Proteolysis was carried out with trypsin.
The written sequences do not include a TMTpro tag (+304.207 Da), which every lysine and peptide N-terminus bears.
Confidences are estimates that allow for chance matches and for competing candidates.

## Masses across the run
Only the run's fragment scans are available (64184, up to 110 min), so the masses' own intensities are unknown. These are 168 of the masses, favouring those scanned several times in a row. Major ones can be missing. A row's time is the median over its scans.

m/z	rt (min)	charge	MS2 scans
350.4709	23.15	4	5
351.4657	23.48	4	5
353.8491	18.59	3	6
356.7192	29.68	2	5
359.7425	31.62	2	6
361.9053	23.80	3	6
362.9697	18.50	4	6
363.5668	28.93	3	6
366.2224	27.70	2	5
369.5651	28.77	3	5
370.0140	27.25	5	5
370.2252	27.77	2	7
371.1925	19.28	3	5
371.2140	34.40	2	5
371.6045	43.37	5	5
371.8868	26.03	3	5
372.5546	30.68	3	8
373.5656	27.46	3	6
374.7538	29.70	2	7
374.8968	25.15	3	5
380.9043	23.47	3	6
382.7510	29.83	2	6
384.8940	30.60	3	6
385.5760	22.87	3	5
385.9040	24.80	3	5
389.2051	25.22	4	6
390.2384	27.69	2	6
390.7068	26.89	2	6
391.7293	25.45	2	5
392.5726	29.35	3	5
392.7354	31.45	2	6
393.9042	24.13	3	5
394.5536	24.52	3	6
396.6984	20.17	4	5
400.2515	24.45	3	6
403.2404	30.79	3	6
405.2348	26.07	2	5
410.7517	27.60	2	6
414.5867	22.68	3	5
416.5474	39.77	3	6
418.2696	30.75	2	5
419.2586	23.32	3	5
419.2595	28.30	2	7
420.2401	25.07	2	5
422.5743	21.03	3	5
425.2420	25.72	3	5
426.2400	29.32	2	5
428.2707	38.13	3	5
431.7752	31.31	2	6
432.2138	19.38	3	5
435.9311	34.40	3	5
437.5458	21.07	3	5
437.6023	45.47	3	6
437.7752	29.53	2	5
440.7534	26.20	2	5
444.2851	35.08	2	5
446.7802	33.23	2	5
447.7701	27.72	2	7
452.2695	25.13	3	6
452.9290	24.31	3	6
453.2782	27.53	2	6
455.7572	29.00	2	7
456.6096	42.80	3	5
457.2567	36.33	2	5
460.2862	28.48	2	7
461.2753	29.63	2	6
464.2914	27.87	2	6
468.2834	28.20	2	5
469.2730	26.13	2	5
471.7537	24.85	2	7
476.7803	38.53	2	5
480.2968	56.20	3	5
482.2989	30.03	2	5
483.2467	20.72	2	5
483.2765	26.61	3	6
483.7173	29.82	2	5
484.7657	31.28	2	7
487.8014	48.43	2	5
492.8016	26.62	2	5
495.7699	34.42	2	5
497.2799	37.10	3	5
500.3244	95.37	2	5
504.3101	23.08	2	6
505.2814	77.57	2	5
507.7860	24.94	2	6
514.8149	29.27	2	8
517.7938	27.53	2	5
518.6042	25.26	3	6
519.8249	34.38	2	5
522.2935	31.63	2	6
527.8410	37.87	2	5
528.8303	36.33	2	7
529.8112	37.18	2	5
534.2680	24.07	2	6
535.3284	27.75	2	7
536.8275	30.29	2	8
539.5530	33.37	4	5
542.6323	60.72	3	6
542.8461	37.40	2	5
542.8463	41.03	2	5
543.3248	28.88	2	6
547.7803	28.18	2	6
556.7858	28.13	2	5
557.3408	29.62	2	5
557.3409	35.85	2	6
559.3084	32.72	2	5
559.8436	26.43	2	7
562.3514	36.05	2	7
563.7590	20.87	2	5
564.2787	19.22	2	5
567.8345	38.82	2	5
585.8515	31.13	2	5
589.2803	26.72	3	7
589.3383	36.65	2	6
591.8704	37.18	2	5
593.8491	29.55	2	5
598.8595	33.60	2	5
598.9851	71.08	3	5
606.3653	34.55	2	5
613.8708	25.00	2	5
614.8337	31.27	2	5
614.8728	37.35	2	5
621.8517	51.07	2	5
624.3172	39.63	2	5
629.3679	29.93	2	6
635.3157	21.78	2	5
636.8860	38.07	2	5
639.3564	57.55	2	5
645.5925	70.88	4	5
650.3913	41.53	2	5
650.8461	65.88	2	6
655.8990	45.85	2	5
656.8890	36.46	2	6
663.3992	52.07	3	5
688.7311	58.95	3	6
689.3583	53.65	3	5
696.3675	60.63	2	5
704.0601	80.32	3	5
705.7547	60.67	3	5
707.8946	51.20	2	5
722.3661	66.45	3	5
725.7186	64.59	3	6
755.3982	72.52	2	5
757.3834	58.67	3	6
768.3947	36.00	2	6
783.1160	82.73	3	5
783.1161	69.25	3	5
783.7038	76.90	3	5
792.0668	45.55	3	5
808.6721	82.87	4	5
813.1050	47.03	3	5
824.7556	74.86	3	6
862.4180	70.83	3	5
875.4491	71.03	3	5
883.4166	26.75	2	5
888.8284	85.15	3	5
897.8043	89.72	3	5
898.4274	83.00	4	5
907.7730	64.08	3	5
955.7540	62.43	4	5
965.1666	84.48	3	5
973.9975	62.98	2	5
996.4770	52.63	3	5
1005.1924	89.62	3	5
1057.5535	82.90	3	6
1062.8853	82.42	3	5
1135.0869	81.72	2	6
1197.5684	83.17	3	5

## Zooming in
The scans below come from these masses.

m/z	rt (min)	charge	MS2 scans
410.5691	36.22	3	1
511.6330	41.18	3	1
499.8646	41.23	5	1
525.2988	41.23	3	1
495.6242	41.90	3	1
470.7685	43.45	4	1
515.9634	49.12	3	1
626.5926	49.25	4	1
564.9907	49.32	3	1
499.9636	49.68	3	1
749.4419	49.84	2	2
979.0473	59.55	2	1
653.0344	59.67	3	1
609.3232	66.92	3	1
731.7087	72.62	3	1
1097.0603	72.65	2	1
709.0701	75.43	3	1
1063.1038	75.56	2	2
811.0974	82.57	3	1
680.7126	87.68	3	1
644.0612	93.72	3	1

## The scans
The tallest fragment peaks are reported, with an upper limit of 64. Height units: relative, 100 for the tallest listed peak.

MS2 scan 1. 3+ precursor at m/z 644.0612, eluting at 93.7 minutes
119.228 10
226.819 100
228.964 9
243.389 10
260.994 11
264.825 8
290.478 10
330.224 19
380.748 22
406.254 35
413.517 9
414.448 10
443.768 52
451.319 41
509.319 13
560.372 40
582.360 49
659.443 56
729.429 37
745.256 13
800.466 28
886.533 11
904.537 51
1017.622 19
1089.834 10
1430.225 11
Identified fragments: 451.319 [y1]; 582.360 [y2]; 729.429 [y3]; 800.466 [y4]; 560.372 [b3]; 659.443 [b4]; 904.537 [b7]; 1017.622 [b8]; 886.533 [b7-H2O]
Peptide candidates:
#1 AALVTSGLLAFMK (prob. 0.99)

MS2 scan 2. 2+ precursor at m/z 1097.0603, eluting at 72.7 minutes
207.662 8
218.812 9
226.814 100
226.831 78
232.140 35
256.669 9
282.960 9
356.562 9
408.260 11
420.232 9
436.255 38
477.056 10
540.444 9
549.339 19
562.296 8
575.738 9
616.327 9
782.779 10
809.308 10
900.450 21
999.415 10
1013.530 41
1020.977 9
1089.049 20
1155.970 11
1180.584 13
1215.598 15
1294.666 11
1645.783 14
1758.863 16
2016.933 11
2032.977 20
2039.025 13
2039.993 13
Identified fragments: 232.140 [y2]; 900.450 [y9]; 1013.530 [y10]; 1215.598 [y12]; 436.255 [b1]; 549.339 [b2]; 1180.584 [b8]; 408.260 [a1]
Peptide candidates:
#1 MLSNVESDLPNATVADGR (prob. 0.90)

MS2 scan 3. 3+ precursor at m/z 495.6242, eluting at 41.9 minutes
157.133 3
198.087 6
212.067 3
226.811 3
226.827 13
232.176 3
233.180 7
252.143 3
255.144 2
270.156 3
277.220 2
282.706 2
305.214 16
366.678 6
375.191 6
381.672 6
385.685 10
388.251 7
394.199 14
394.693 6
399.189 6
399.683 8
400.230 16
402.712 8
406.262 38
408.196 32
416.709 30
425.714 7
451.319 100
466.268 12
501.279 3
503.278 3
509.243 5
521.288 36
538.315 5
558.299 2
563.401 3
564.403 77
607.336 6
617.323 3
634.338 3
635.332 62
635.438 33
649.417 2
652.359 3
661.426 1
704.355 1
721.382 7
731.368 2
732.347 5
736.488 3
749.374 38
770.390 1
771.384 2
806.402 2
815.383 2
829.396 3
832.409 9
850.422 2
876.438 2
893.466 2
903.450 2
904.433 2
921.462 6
Identified fragments: 451.319 [y1]; 564.403 [y2]; 282.706 [y2^2]; 635.438 [y3]; 736.488 [y4]; 406.262 [b1]; 521.288 [b2]; 635.332 [b3]; 749.374 [b4]; 850.422 [b5]; 921.462 [b6]; 503.278 [b2-H2O]; 617.323 [b3-H2O]; 731.368 [b4-H2O]; 732.347 [b4-NH3]; 832.409 [b5-H2O]; 903.450 [b6-H2O]; 904.433 [b6-NH3]; 607.336 [a3]; 721.382 [a4]; 893.466 [a6]; 305.214 [whole tag]
Peptide candidates:
#1 TDNNTALK (prob. 0.99)

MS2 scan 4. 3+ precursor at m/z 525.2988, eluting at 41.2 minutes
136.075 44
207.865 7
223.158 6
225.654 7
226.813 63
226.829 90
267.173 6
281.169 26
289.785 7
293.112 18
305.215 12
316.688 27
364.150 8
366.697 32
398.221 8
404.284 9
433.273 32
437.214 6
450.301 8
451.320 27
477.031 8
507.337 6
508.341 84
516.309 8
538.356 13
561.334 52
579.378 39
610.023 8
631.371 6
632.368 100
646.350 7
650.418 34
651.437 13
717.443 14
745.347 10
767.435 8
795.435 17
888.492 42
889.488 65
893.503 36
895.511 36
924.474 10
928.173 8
Identified fragments: 451.320 [y1]; 508.341 [y2]; 579.378 [y3]; 650.418 [y4]; 433.273 [b1]; 561.334 [b2]; 632.368 [b3]; 795.435 [b4]; 924.474 [b5]; 767.435 [a4]; 293.112 [int. YE]; 364.150 [int. AYE]; 136.075 [immonium Y]; 305.215 [whole tag]
Peptide candidates:
#1 QQAYEAAGK (prob. 0.99)

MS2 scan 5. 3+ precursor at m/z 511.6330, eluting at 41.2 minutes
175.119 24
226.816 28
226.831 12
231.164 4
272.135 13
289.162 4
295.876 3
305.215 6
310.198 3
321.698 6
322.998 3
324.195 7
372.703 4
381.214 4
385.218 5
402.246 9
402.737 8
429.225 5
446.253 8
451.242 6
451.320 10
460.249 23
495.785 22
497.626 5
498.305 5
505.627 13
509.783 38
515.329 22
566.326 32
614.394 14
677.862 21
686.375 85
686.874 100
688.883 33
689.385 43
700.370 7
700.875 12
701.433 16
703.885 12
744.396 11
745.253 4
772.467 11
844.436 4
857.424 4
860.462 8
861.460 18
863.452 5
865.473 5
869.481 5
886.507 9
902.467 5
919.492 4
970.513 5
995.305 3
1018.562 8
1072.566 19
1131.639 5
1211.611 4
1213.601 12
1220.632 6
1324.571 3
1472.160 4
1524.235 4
Identified fragments: 175.119 [y1]; 289.162 [y2]; 402.246 [y3]; 515.329 [y4]; 614.394 [y5]; 701.433 [y6]; 772.467 [y7]; 886.507 [y8]; 1072.566 [y10]; 231.164 [b1^2]; 324.195 [b3^2]; 381.214 [b4^2]; 919.492 [b6]; 460.249 [b6^2]; 1018.562 [b7]; 509.783 [b7^2]; 1131.639 [b8]; 566.326 [b8^2]; 272.135 [y2-NH3]; 385.218 [y3-NH3]; 498.305 [y4-NH3]; 869.481 [y8-NH3]; 744.396 [b4-NH3]; 372.703 [b4-NH3^2]; 902.467 [b6-NH3]; 451.242 [b6-H2O^2]; 505.627 [parent-H2O^3]; 305.215 [whole tag]
Peptide candidates:
#1 RGENASVILNR (prob. 0.99)

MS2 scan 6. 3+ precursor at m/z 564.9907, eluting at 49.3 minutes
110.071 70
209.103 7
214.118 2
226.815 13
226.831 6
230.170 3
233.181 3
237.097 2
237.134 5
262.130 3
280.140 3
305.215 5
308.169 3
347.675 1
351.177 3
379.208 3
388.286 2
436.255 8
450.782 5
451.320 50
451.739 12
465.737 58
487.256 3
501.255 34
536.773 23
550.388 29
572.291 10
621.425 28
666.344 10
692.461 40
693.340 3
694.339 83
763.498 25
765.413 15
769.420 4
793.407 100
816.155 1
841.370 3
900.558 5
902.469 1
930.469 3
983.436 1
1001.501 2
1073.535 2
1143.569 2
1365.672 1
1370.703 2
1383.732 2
Identified fragments: 451.320 [y1]; 550.388 [y2]; 621.425 [y3]; 692.461 [y4]; 763.498 [y5]; 900.558 [y6]; 450.782 [y6^2]; 436.255 [b1]; 694.339 [b3]; 793.407 [b4]; 930.469 [b5]; 465.737 [b5^2]; 1001.501 [b6]; 501.255 [b6^2]; 536.773 [b7^2]; 1143.569 [b8]; 572.291 [b8^2]; 666.344 [a3]; 765.413 [a4]; 902.469 [a5]; 209.103 [int. HA]; 214.118 [int. AAA]; 237.134 [int. VH]; 280.140 [int. HAA]; 308.169 [int. VHA]; 351.177 [int. HAAA]; 379.208 [int. VHAA]; 110.071 [immonium H]; 305.215 [whole tag]
Peptide candidates:
#1 MEEVHAAAVK (prob. 0.99)

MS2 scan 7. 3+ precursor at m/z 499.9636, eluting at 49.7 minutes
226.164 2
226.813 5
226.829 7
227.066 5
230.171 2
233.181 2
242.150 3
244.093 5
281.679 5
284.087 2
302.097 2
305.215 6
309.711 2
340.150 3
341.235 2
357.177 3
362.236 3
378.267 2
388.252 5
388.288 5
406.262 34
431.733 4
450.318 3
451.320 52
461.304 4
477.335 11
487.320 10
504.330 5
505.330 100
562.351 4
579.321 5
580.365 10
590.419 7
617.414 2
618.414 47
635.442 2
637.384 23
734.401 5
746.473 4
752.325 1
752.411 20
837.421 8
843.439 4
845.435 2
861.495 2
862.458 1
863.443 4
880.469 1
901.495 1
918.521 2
Identified fragments: 451.320 [y1]; 226.164 [y1^2]; 580.365 [y2]; 637.384 [y3]; 752.411 [y4]; 880.469 [y5]; 406.262 [b1]; 505.330 [b2]; 618.414 [b3]; 746.473 [b4]; 861.495 [b5]; 918.521 [b6]; 562.351 [y2-H2O]; 281.679 [y2-H2O^2]; 734.401 [y4-H2O]; 862.458 [y5-H2O]; 863.443 [y5-NH3]; 431.733 [y5-H2O^2]; 487.320 [b2-H2O]; 901.495 [b6-NH3]; 378.267 [a1]; 477.335 [a2]; 590.419 [a3]; 242.150 [int. LQ]; 244.093 [int. QD]; 284.087 [int. DGE-H2O]; 302.097 [int. DGE]; 357.177 [int. LQD]; 305.215 [whole tag]
Peptide candidates:
#1 TVLQDGEK (prob. 0.99)

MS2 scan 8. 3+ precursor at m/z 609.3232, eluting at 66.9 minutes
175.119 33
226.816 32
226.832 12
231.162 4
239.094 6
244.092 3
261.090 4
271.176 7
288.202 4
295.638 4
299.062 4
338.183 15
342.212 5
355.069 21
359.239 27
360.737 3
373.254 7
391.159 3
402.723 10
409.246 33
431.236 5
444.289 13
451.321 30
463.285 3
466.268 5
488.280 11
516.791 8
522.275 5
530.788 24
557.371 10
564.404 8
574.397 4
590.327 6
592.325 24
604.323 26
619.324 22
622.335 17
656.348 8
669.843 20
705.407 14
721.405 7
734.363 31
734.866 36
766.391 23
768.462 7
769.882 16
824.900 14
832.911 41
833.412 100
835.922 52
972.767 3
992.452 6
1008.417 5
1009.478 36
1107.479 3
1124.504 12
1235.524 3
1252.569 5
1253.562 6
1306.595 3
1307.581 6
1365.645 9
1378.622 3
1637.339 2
Identified fragments: 175.119 [y1]; 288.202 [y2]; 359.239 [y3]; 488.280 [y4]; 619.324 [y5]; 766.391 [y6]; 1009.478 [y8]; 1124.504 [y9]; 1252.569 [y10]; 1365.645 [y11]; 231.162 [b1^2]; 574.397 [b2]; 409.246 [b4^2]; 466.268 [b5^2]; 530.788 [b6^2]; 604.323 [b7^2]; 669.843 [b8^2]; 734.363 [b9^2]; 769.882 [b10^2]; 271.176 [y2-NH3]; 342.212 [y3-NH3]; 992.452 [y8-NH3]; 1107.479 [y9-NH3]; 1235.524 [y10-NH3]; 557.371 [b2-NH3]; 522.275 [b6-NH3^2]; 244.092 [int. QD]; 261.090 [int. ME]; 391.159 [int. NEF]; 734.866 [b9^2 13C]
Peptide candidates:
#1 RLQDNEFMEALR (prob. 0.99)

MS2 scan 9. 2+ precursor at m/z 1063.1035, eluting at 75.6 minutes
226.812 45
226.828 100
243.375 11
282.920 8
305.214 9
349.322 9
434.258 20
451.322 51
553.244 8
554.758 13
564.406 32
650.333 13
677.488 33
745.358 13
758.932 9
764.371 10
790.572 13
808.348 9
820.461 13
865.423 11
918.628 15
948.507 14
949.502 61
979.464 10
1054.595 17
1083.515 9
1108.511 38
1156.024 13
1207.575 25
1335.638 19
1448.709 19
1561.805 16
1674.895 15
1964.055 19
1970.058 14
Identified fragments: 451.322 [y1]; 564.406 [y2]; 677.488 [y3]; 790.572 [y4]; 918.628 [y5]; 434.258 [b1]; 650.333 [b3]; 764.371 [b4]; 865.423 [b5]; 979.464 [b6]; 1108.511 [b7]; 1207.575 [b8]; 1335.638 [b9]; 1448.709 [b10]; 1561.805 [b11]; 1674.895 [b12]; 1054.595 [parent-NH3^2]; 305.214 [whole tag]
Peptide candidates:
#1 ESENTNEVQLLLK (prob. 0.99)

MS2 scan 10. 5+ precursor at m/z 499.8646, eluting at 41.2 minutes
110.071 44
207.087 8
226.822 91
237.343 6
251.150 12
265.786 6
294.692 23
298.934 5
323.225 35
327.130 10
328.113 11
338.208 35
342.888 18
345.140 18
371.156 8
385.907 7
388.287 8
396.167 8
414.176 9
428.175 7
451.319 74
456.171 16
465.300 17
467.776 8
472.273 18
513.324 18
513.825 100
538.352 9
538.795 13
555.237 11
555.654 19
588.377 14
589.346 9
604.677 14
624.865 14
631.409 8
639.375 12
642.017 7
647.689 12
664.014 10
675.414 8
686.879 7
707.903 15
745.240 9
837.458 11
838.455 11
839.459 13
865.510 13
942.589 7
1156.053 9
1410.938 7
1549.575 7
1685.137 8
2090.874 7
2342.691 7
Identified fragments: none made
Peptide candidates: unassigned

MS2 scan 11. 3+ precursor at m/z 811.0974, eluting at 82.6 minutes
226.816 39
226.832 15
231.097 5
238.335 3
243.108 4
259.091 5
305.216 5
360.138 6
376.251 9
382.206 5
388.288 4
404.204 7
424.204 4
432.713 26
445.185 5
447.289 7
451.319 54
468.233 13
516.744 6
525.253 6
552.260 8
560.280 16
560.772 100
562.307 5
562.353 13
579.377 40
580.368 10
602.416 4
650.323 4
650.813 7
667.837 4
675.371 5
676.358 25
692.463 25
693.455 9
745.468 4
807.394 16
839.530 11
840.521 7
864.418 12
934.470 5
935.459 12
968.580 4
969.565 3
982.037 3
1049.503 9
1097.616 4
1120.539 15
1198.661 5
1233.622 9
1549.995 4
Identified fragments: 451.319 [y1]; 579.377 [y2]; 692.463 [y3]; 839.530 [y4]; 968.580 [y5]; 1097.616 [y6]; 1198.661 [y7]; 376.251 [b1]; 447.289 [b2]; 562.307 [b3]; 676.358 [b4]; 807.394 [b5]; 864.418 [b6]; 935.459 [b7]; 1049.503 [b8]; 1120.539 [b9]; 1233.622 [b10]; 562.353 [y2-NH3]; 231.097 [int. TE]; 243.108 [int. GAN]; 259.091 [int. EE]; 360.138 [int. TEE]; 305.216 [whole tag]
Peptide candidates:
#1 AAN(+0.98)NMGANALTEEFLQK (prob. 0.80)
#2 AANN(+0.98)MGANALTEEFLQK (prob. 0.15)

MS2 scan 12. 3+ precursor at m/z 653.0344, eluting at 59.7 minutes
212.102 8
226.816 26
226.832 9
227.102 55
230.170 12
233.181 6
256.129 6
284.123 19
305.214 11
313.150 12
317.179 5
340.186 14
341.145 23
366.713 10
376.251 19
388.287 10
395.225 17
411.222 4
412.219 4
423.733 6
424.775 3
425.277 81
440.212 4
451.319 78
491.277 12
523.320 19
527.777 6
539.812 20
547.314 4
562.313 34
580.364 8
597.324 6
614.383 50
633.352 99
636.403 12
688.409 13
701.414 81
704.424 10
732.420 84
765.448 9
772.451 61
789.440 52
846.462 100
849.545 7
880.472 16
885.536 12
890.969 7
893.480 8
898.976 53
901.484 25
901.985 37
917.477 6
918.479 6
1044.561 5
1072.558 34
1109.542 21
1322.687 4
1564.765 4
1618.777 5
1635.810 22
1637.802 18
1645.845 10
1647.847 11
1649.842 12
Identified fragments: 451.319 [y1]; 614.383 [y2]; 701.414 [y3]; 772.451 [y4]; 885.536 [y5]; 491.277 [b2]; 562.313 [b3]; 633.352 [b4]; 732.420 [b5]; 789.440 [b6]; 846.462 [b7]; 1072.558 [b9]; 547.314 [y7-H2O^2]; 704.424 [a5]; 1044.561 [a9]; 212.102 [int. GGP]; 227.102 [int. PE]; 284.123 [int. GPE]; 340.186 [int. PEI]; 341.145 [int. GGPE]; 411.222 [int. PEIA]; 305.214 [whole tag]
Peptide candidates:
#1 GEAAVGGPEIASYK (prob. 0.99)

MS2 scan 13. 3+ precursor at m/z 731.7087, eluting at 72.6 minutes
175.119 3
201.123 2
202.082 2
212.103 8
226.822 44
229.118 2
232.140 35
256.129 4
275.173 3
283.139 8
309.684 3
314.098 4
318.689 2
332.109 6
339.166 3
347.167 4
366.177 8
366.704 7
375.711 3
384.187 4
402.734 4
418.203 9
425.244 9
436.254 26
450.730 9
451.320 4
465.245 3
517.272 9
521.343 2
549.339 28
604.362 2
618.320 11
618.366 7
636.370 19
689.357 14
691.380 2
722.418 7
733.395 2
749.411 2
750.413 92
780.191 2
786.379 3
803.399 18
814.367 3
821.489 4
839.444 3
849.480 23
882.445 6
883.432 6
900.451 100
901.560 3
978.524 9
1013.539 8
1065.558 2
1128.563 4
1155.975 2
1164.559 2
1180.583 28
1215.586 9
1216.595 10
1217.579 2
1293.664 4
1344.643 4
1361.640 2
Same neutral mass as scan 2, at another charge and at about the same time. The peaks in common include scan 2's b1, b2, b8, y2, y9, y10 and y12.
Identified fragments: 175.119 [y1]; 232.140 [y2]; 347.167 [y3]; 418.203 [y4]; 517.272 [y5]; 618.320 [y6]; 689.357 [y7]; 803.399 [y8]; 900.451 [y9]; 450.730 [y9^2]; 1013.539 [y10]; 1128.563 [y11]; 1215.586 [y12]; 1344.643 [y13]; 436.254 [b1]; 549.339 [b2]; 636.370 [b3]; 750.413 [b4]; 849.480 [b5]; 978.524 [b6]; 1065.558 [b7]; 1180.583 [b8]; 1293.664 [b9]; 786.379 [y8-NH3]; 882.445 [y9-H2O]; 883.432 [y9-NH3]; 618.366 [b3-H2O]; 521.343 [a2]; 722.418 [a4]; 821.489 [a5]; 201.123 [int. LS]; 202.082 [int. SN]; 212.103 [int. PN]; 229.118 [int. VE]; 283.139 [int. PNA]; 314.098 [int. ESD-H2O]; 332.109 [int. ESD]; 384.187 [int. PNAT]; 1216.595 [y12 13C]
Peptide candidates:
#1 MLSNVESDLPNATVADGR (prob. 0.99)

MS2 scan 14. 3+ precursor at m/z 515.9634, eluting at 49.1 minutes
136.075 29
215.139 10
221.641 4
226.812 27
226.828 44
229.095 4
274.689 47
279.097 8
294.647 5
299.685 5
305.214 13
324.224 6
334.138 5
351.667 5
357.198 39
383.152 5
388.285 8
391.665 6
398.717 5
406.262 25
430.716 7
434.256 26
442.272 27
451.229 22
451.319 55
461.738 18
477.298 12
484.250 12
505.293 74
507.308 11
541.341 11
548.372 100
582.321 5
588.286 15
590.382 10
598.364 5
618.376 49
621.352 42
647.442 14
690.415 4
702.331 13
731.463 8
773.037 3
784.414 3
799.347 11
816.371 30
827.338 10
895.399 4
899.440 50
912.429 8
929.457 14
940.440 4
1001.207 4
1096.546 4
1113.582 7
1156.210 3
Identified fragments: 451.319 [y1]; 548.372 [y2]; 274.689 [y2^2]; 647.442 [y3]; 324.224 [y3^2]; 406.262 [b1]; 507.308 [b2]; 621.352 [b3]; 784.414 [b4]; 899.440 [b5]; 136.075 [immonium Y]; 305.214 [whole tag]
Peptide candidates:
#1 TTNYDVPK (prob. 0.99)
Looks chimeric with: EAIINNHFER, 3+, precursor 516.28. Ions: 451.229 [y3]; 505.293 [b2]; 588.286 [y4]; 618.376 [b3]; 702.331 [y5]; 731.463 [b4]; 816.371 [y6]; 929.457 [y7]; 1113.582 [y9]

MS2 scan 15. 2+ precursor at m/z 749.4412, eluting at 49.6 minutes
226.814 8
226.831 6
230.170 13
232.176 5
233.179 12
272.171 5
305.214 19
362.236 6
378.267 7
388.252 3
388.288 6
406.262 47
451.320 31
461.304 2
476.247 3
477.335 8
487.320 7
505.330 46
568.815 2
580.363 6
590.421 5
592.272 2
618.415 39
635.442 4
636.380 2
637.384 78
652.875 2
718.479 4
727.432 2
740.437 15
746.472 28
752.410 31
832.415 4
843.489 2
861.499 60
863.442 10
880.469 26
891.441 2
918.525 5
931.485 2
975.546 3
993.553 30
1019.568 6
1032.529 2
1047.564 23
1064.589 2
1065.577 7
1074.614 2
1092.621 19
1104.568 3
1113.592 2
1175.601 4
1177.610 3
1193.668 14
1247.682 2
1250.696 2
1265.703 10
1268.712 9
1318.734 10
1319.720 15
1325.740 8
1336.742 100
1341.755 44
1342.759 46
Same neutral mass as scan 7, at another charge and at about the same time. The peaks in common include that scan's b4, b5, b6, y1, y2, y3, y4 and y5.
Identified fragments: 451.320 [y1]; 580.363 [y2]; 637.384 [y3]; 752.410 [y4]; 880.469 [y5]; 993.553 [y6]; 1092.621 [y7]; 406.262 [b1]; 505.330 [b2]; 618.415 [b3]; 746.472 [b4]; 861.499 [b5]; 918.525 [b6]; 1047.564 [b7]; 863.442 [y5-NH3]; 975.546 [y6-H2O]; 1074.614 [y7-H2O]; 487.320 [b2-H2O]; 843.489 [b5-H2O]; 378.267 [a1]; 477.335 [a2]; 590.421 [a3]; 718.479 [a4]; 1019.568 [a7]; 740.437 [parent-H2O^2]; 305.214 [whole tag]
Peptide candidates:
#1 TVLQDGEK (prob. 0.99)

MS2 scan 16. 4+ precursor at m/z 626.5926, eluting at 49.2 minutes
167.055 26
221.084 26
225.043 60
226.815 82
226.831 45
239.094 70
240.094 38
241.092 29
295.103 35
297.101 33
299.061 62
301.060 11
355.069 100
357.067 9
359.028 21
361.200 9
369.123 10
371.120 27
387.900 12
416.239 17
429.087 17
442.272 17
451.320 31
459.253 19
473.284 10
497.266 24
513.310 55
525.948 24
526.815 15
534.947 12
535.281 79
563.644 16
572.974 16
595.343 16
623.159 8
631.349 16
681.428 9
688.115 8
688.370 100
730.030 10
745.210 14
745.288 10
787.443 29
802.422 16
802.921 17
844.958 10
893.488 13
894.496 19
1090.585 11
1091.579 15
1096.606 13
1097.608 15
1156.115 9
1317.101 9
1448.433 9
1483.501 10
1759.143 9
Identified fragments: 473.284 [y4]; 631.349 [y6]; 688.370 [y7]; 787.443 [y8]; 526.815 [b4^2]; 595.343 [b5^2]; 416.239 [b6^3]; 459.253 [b7^3]; 497.266 [b9^3]; 802.422 [b10^2]; 535.281 [b10^3]; 572.974 [b11^3]; 1156.115 [b18-H2O^2]; 802.921 [b10^2 13C]
Peptide candidates:
#1 EAKDHGEGGNLVGSALQGR (prob. 0.99)

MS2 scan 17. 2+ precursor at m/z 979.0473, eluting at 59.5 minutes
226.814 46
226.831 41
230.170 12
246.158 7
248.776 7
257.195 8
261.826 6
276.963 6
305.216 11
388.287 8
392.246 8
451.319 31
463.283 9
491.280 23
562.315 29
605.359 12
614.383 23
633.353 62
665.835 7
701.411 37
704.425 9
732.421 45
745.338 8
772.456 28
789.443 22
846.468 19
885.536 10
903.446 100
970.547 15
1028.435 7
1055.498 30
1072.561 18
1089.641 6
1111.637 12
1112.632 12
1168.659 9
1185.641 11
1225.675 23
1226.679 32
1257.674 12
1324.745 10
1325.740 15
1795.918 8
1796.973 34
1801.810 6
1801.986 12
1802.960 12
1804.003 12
The same neutral mass as scan 12, at another charge and at about the same time. Recurring here: scan 12's b6, b7, b9, y1, y2, y3, y4 and y5.
Identified fragments: 451.319 [y1]; 614.383 [y2]; 701.411 [y3]; 772.456 [y4]; 885.536 [y5]; 1111.637 [y7]; 1168.659 [y8]; 1225.675 [y9]; 1324.745 [y10]; 491.280 [b2]; 562.315 [b3]; 633.353 [b4]; 732.421 [b5]; 789.443 [b6]; 846.468 [b7]; 1072.561 [b9]; 1185.641 [b10]; 463.283 [a2]; 605.359 [a4]; 704.425 [a5]; 305.216 [whole tag]; 1112.632 [y7 13C]; 1226.679 [y9 13C]; 1325.740 [y10 13C]
Peptide candidates:
#1 GEAAVGGPEIASYK (prob. 0.99)

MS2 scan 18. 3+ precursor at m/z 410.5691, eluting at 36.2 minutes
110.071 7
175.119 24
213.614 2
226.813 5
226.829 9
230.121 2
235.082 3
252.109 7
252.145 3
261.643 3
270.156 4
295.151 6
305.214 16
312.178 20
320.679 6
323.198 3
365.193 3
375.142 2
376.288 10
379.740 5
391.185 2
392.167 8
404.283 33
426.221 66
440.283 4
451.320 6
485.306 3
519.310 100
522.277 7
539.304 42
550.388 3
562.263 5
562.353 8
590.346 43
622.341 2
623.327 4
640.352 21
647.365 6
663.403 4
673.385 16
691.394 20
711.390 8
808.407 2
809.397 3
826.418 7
Identified fragments: 175.119 [y1]; 312.178 [y2]; 426.221 [y3]; 213.614 [y3^2]; 539.304 [y4]; 270.156 [y4^2]; 640.352 [y5]; 320.679 [y5^2]; 711.390 [y6]; 826.418 [y7]; 404.283 [b1]; 519.310 [b2]; 590.346 [b3]; 691.394 [b4]; 295.151 [y2-NH3]; 522.277 [y4-NH3]; 261.643 [y4-NH3^2]; 622.341 [y5-H2O]; 623.327 [y5-NH3]; 808.407 [y7-H2O]; 809.397 [y7-NH3]; 673.385 [b4-H2O]; 376.288 [a1]; 562.353 [a3]; 663.403 [a4]; 252.109 [int. NH]; 365.193 [int. LNH]; 110.071 [immonium H]; 305.214 [whole tag]
Peptide candidates:
#1 VDATLNHR (prob. 0.99)

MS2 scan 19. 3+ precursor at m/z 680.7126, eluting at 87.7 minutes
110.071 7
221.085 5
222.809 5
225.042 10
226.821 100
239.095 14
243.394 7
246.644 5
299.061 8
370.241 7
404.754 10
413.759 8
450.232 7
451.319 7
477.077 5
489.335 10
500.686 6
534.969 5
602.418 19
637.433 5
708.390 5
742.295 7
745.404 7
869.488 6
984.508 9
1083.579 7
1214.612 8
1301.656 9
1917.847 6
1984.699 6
Identified fragments: 869.488 [y7]; 984.508 [y8]; 1083.579 [y9]; 1214.612 [y10]; 1301.656 [y11]; 489.335 [b2]; 602.418 [b3]; 370.241 [b4^2]; 413.759 [b5^2]; 404.754 [b5-H2O^2]; 110.071 [immonium H]
Peptide candidates:
#1 LALHSMVDYTLFGIR (prob. 0.99)

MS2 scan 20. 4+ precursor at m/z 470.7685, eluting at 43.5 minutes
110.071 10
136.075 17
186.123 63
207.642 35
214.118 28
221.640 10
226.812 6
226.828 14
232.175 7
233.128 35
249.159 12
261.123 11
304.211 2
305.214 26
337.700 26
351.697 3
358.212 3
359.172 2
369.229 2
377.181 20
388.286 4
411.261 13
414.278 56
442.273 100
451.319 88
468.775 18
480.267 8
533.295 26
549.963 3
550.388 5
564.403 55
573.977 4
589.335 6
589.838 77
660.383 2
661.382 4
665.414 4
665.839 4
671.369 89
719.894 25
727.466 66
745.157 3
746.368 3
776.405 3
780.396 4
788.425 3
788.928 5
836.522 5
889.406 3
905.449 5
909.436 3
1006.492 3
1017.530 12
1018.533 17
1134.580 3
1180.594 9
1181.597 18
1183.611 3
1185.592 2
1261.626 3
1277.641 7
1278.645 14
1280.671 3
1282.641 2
Identified fragments: 451.319 [y1]; 550.388 [y2]; 665.414 [y3]; 411.261 [y4^2]; 468.775 [y5^2]; 533.295 [y6^2]; 589.838 [y7^2]; 671.369 [y8^2]; 719.894 [y9^2]; 480.267 [y9^3]; 442.273 [b1]; 221.640 [b1^2]; 351.697 [b3^2]; 665.839 [b8^2]; 414.278 [a1]; 233.128 [int. PY-CO]; 261.123 [int. PY]; 110.071 [immonium H]; 136.075 [immonium Y]; 305.214 [whole tag]
Peptide candidates:
#1 HPYLEDRDVK (prob. 0.99)

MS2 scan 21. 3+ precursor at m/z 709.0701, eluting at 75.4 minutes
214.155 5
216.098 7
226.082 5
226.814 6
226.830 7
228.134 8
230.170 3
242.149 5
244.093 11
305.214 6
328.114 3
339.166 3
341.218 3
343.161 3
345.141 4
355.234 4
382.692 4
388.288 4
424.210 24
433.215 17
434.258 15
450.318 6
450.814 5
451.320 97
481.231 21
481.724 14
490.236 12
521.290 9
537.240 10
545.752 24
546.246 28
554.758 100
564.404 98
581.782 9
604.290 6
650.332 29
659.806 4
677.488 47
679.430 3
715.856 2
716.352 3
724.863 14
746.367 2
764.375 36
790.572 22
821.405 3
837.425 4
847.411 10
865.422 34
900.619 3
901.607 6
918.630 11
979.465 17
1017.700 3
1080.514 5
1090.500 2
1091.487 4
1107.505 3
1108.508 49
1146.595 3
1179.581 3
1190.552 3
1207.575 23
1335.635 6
The same neutral mass as scan 9, in a different charge state and at about the same time. The peaks in common include that scan's b7, b8, b9, y1, y2, y3, y4 and y5.
Identified fragments: 451.320 [y1]; 564.404 [y2]; 677.488 [y3]; 790.572 [y4]; 918.630 [y5]; 1017.700 [y6]; 434.258 [b1]; 521.290 [b2]; 650.332 [b3]; 764.375 [b4]; 865.422 [b5]; 979.465 [b6]; 1108.508 [b7]; 1207.575 [b8]; 1335.635 [b9]; 901.607 [y5-NH3]; 746.367 [b4-H2O]; 847.411 [b5-H2O]; 1090.500 [b7-H2O]; 1091.487 [b7-NH3]; 1190.552 [b8-NH3]; 837.425 [a5]; 1080.514 [a7]; 1179.581 [a8]; 214.155 [int. QL-CO]; 216.098 [int. NT]; 226.082 [int. EN-H2O]; 228.134 [int. VQ]; 242.149 [int. QL]; 244.093 [int. EN]; 341.218 [int. VQL]; 343.161 [int. NEV]; 345.141 [int. ENT]; 355.234 [int. QLL]; 305.214 [whole tag]
Peptide candidates:
#1 ESENTNEVQLLLK (prob. 0.99)

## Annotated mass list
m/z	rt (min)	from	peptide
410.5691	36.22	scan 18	VDATLNHR
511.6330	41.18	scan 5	RGENASVILNR
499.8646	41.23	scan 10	unassigned
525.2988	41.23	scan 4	QQAYEAAGK
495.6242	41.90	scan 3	TDNNTALK
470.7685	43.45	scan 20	HPYLEDRDVK
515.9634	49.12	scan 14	TTNYDVPK
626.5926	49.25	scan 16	EAKDHGEGGNLVGSALQGR
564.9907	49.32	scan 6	MEEVHAAAVK
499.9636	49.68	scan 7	TVLQDGEK
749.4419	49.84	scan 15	TVLQDGEK
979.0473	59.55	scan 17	GEAAVGGPEIASYK
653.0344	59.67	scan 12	GEAAVGGPEIASYK
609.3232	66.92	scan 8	RLQDNEFMEALR
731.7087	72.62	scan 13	MLSNVESDLPNATVADGR
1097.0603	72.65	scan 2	MLSNVESDLPNATVADGR
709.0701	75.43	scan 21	ESENTNEVQLLLK
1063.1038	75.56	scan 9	ESENTNEVQLLLK
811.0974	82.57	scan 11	AAN(+0.98)NMGANALTEEFLQK (site uncertain)
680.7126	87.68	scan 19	LALHSMVDYTLFGIR
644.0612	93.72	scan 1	AALVTSGLLAFMK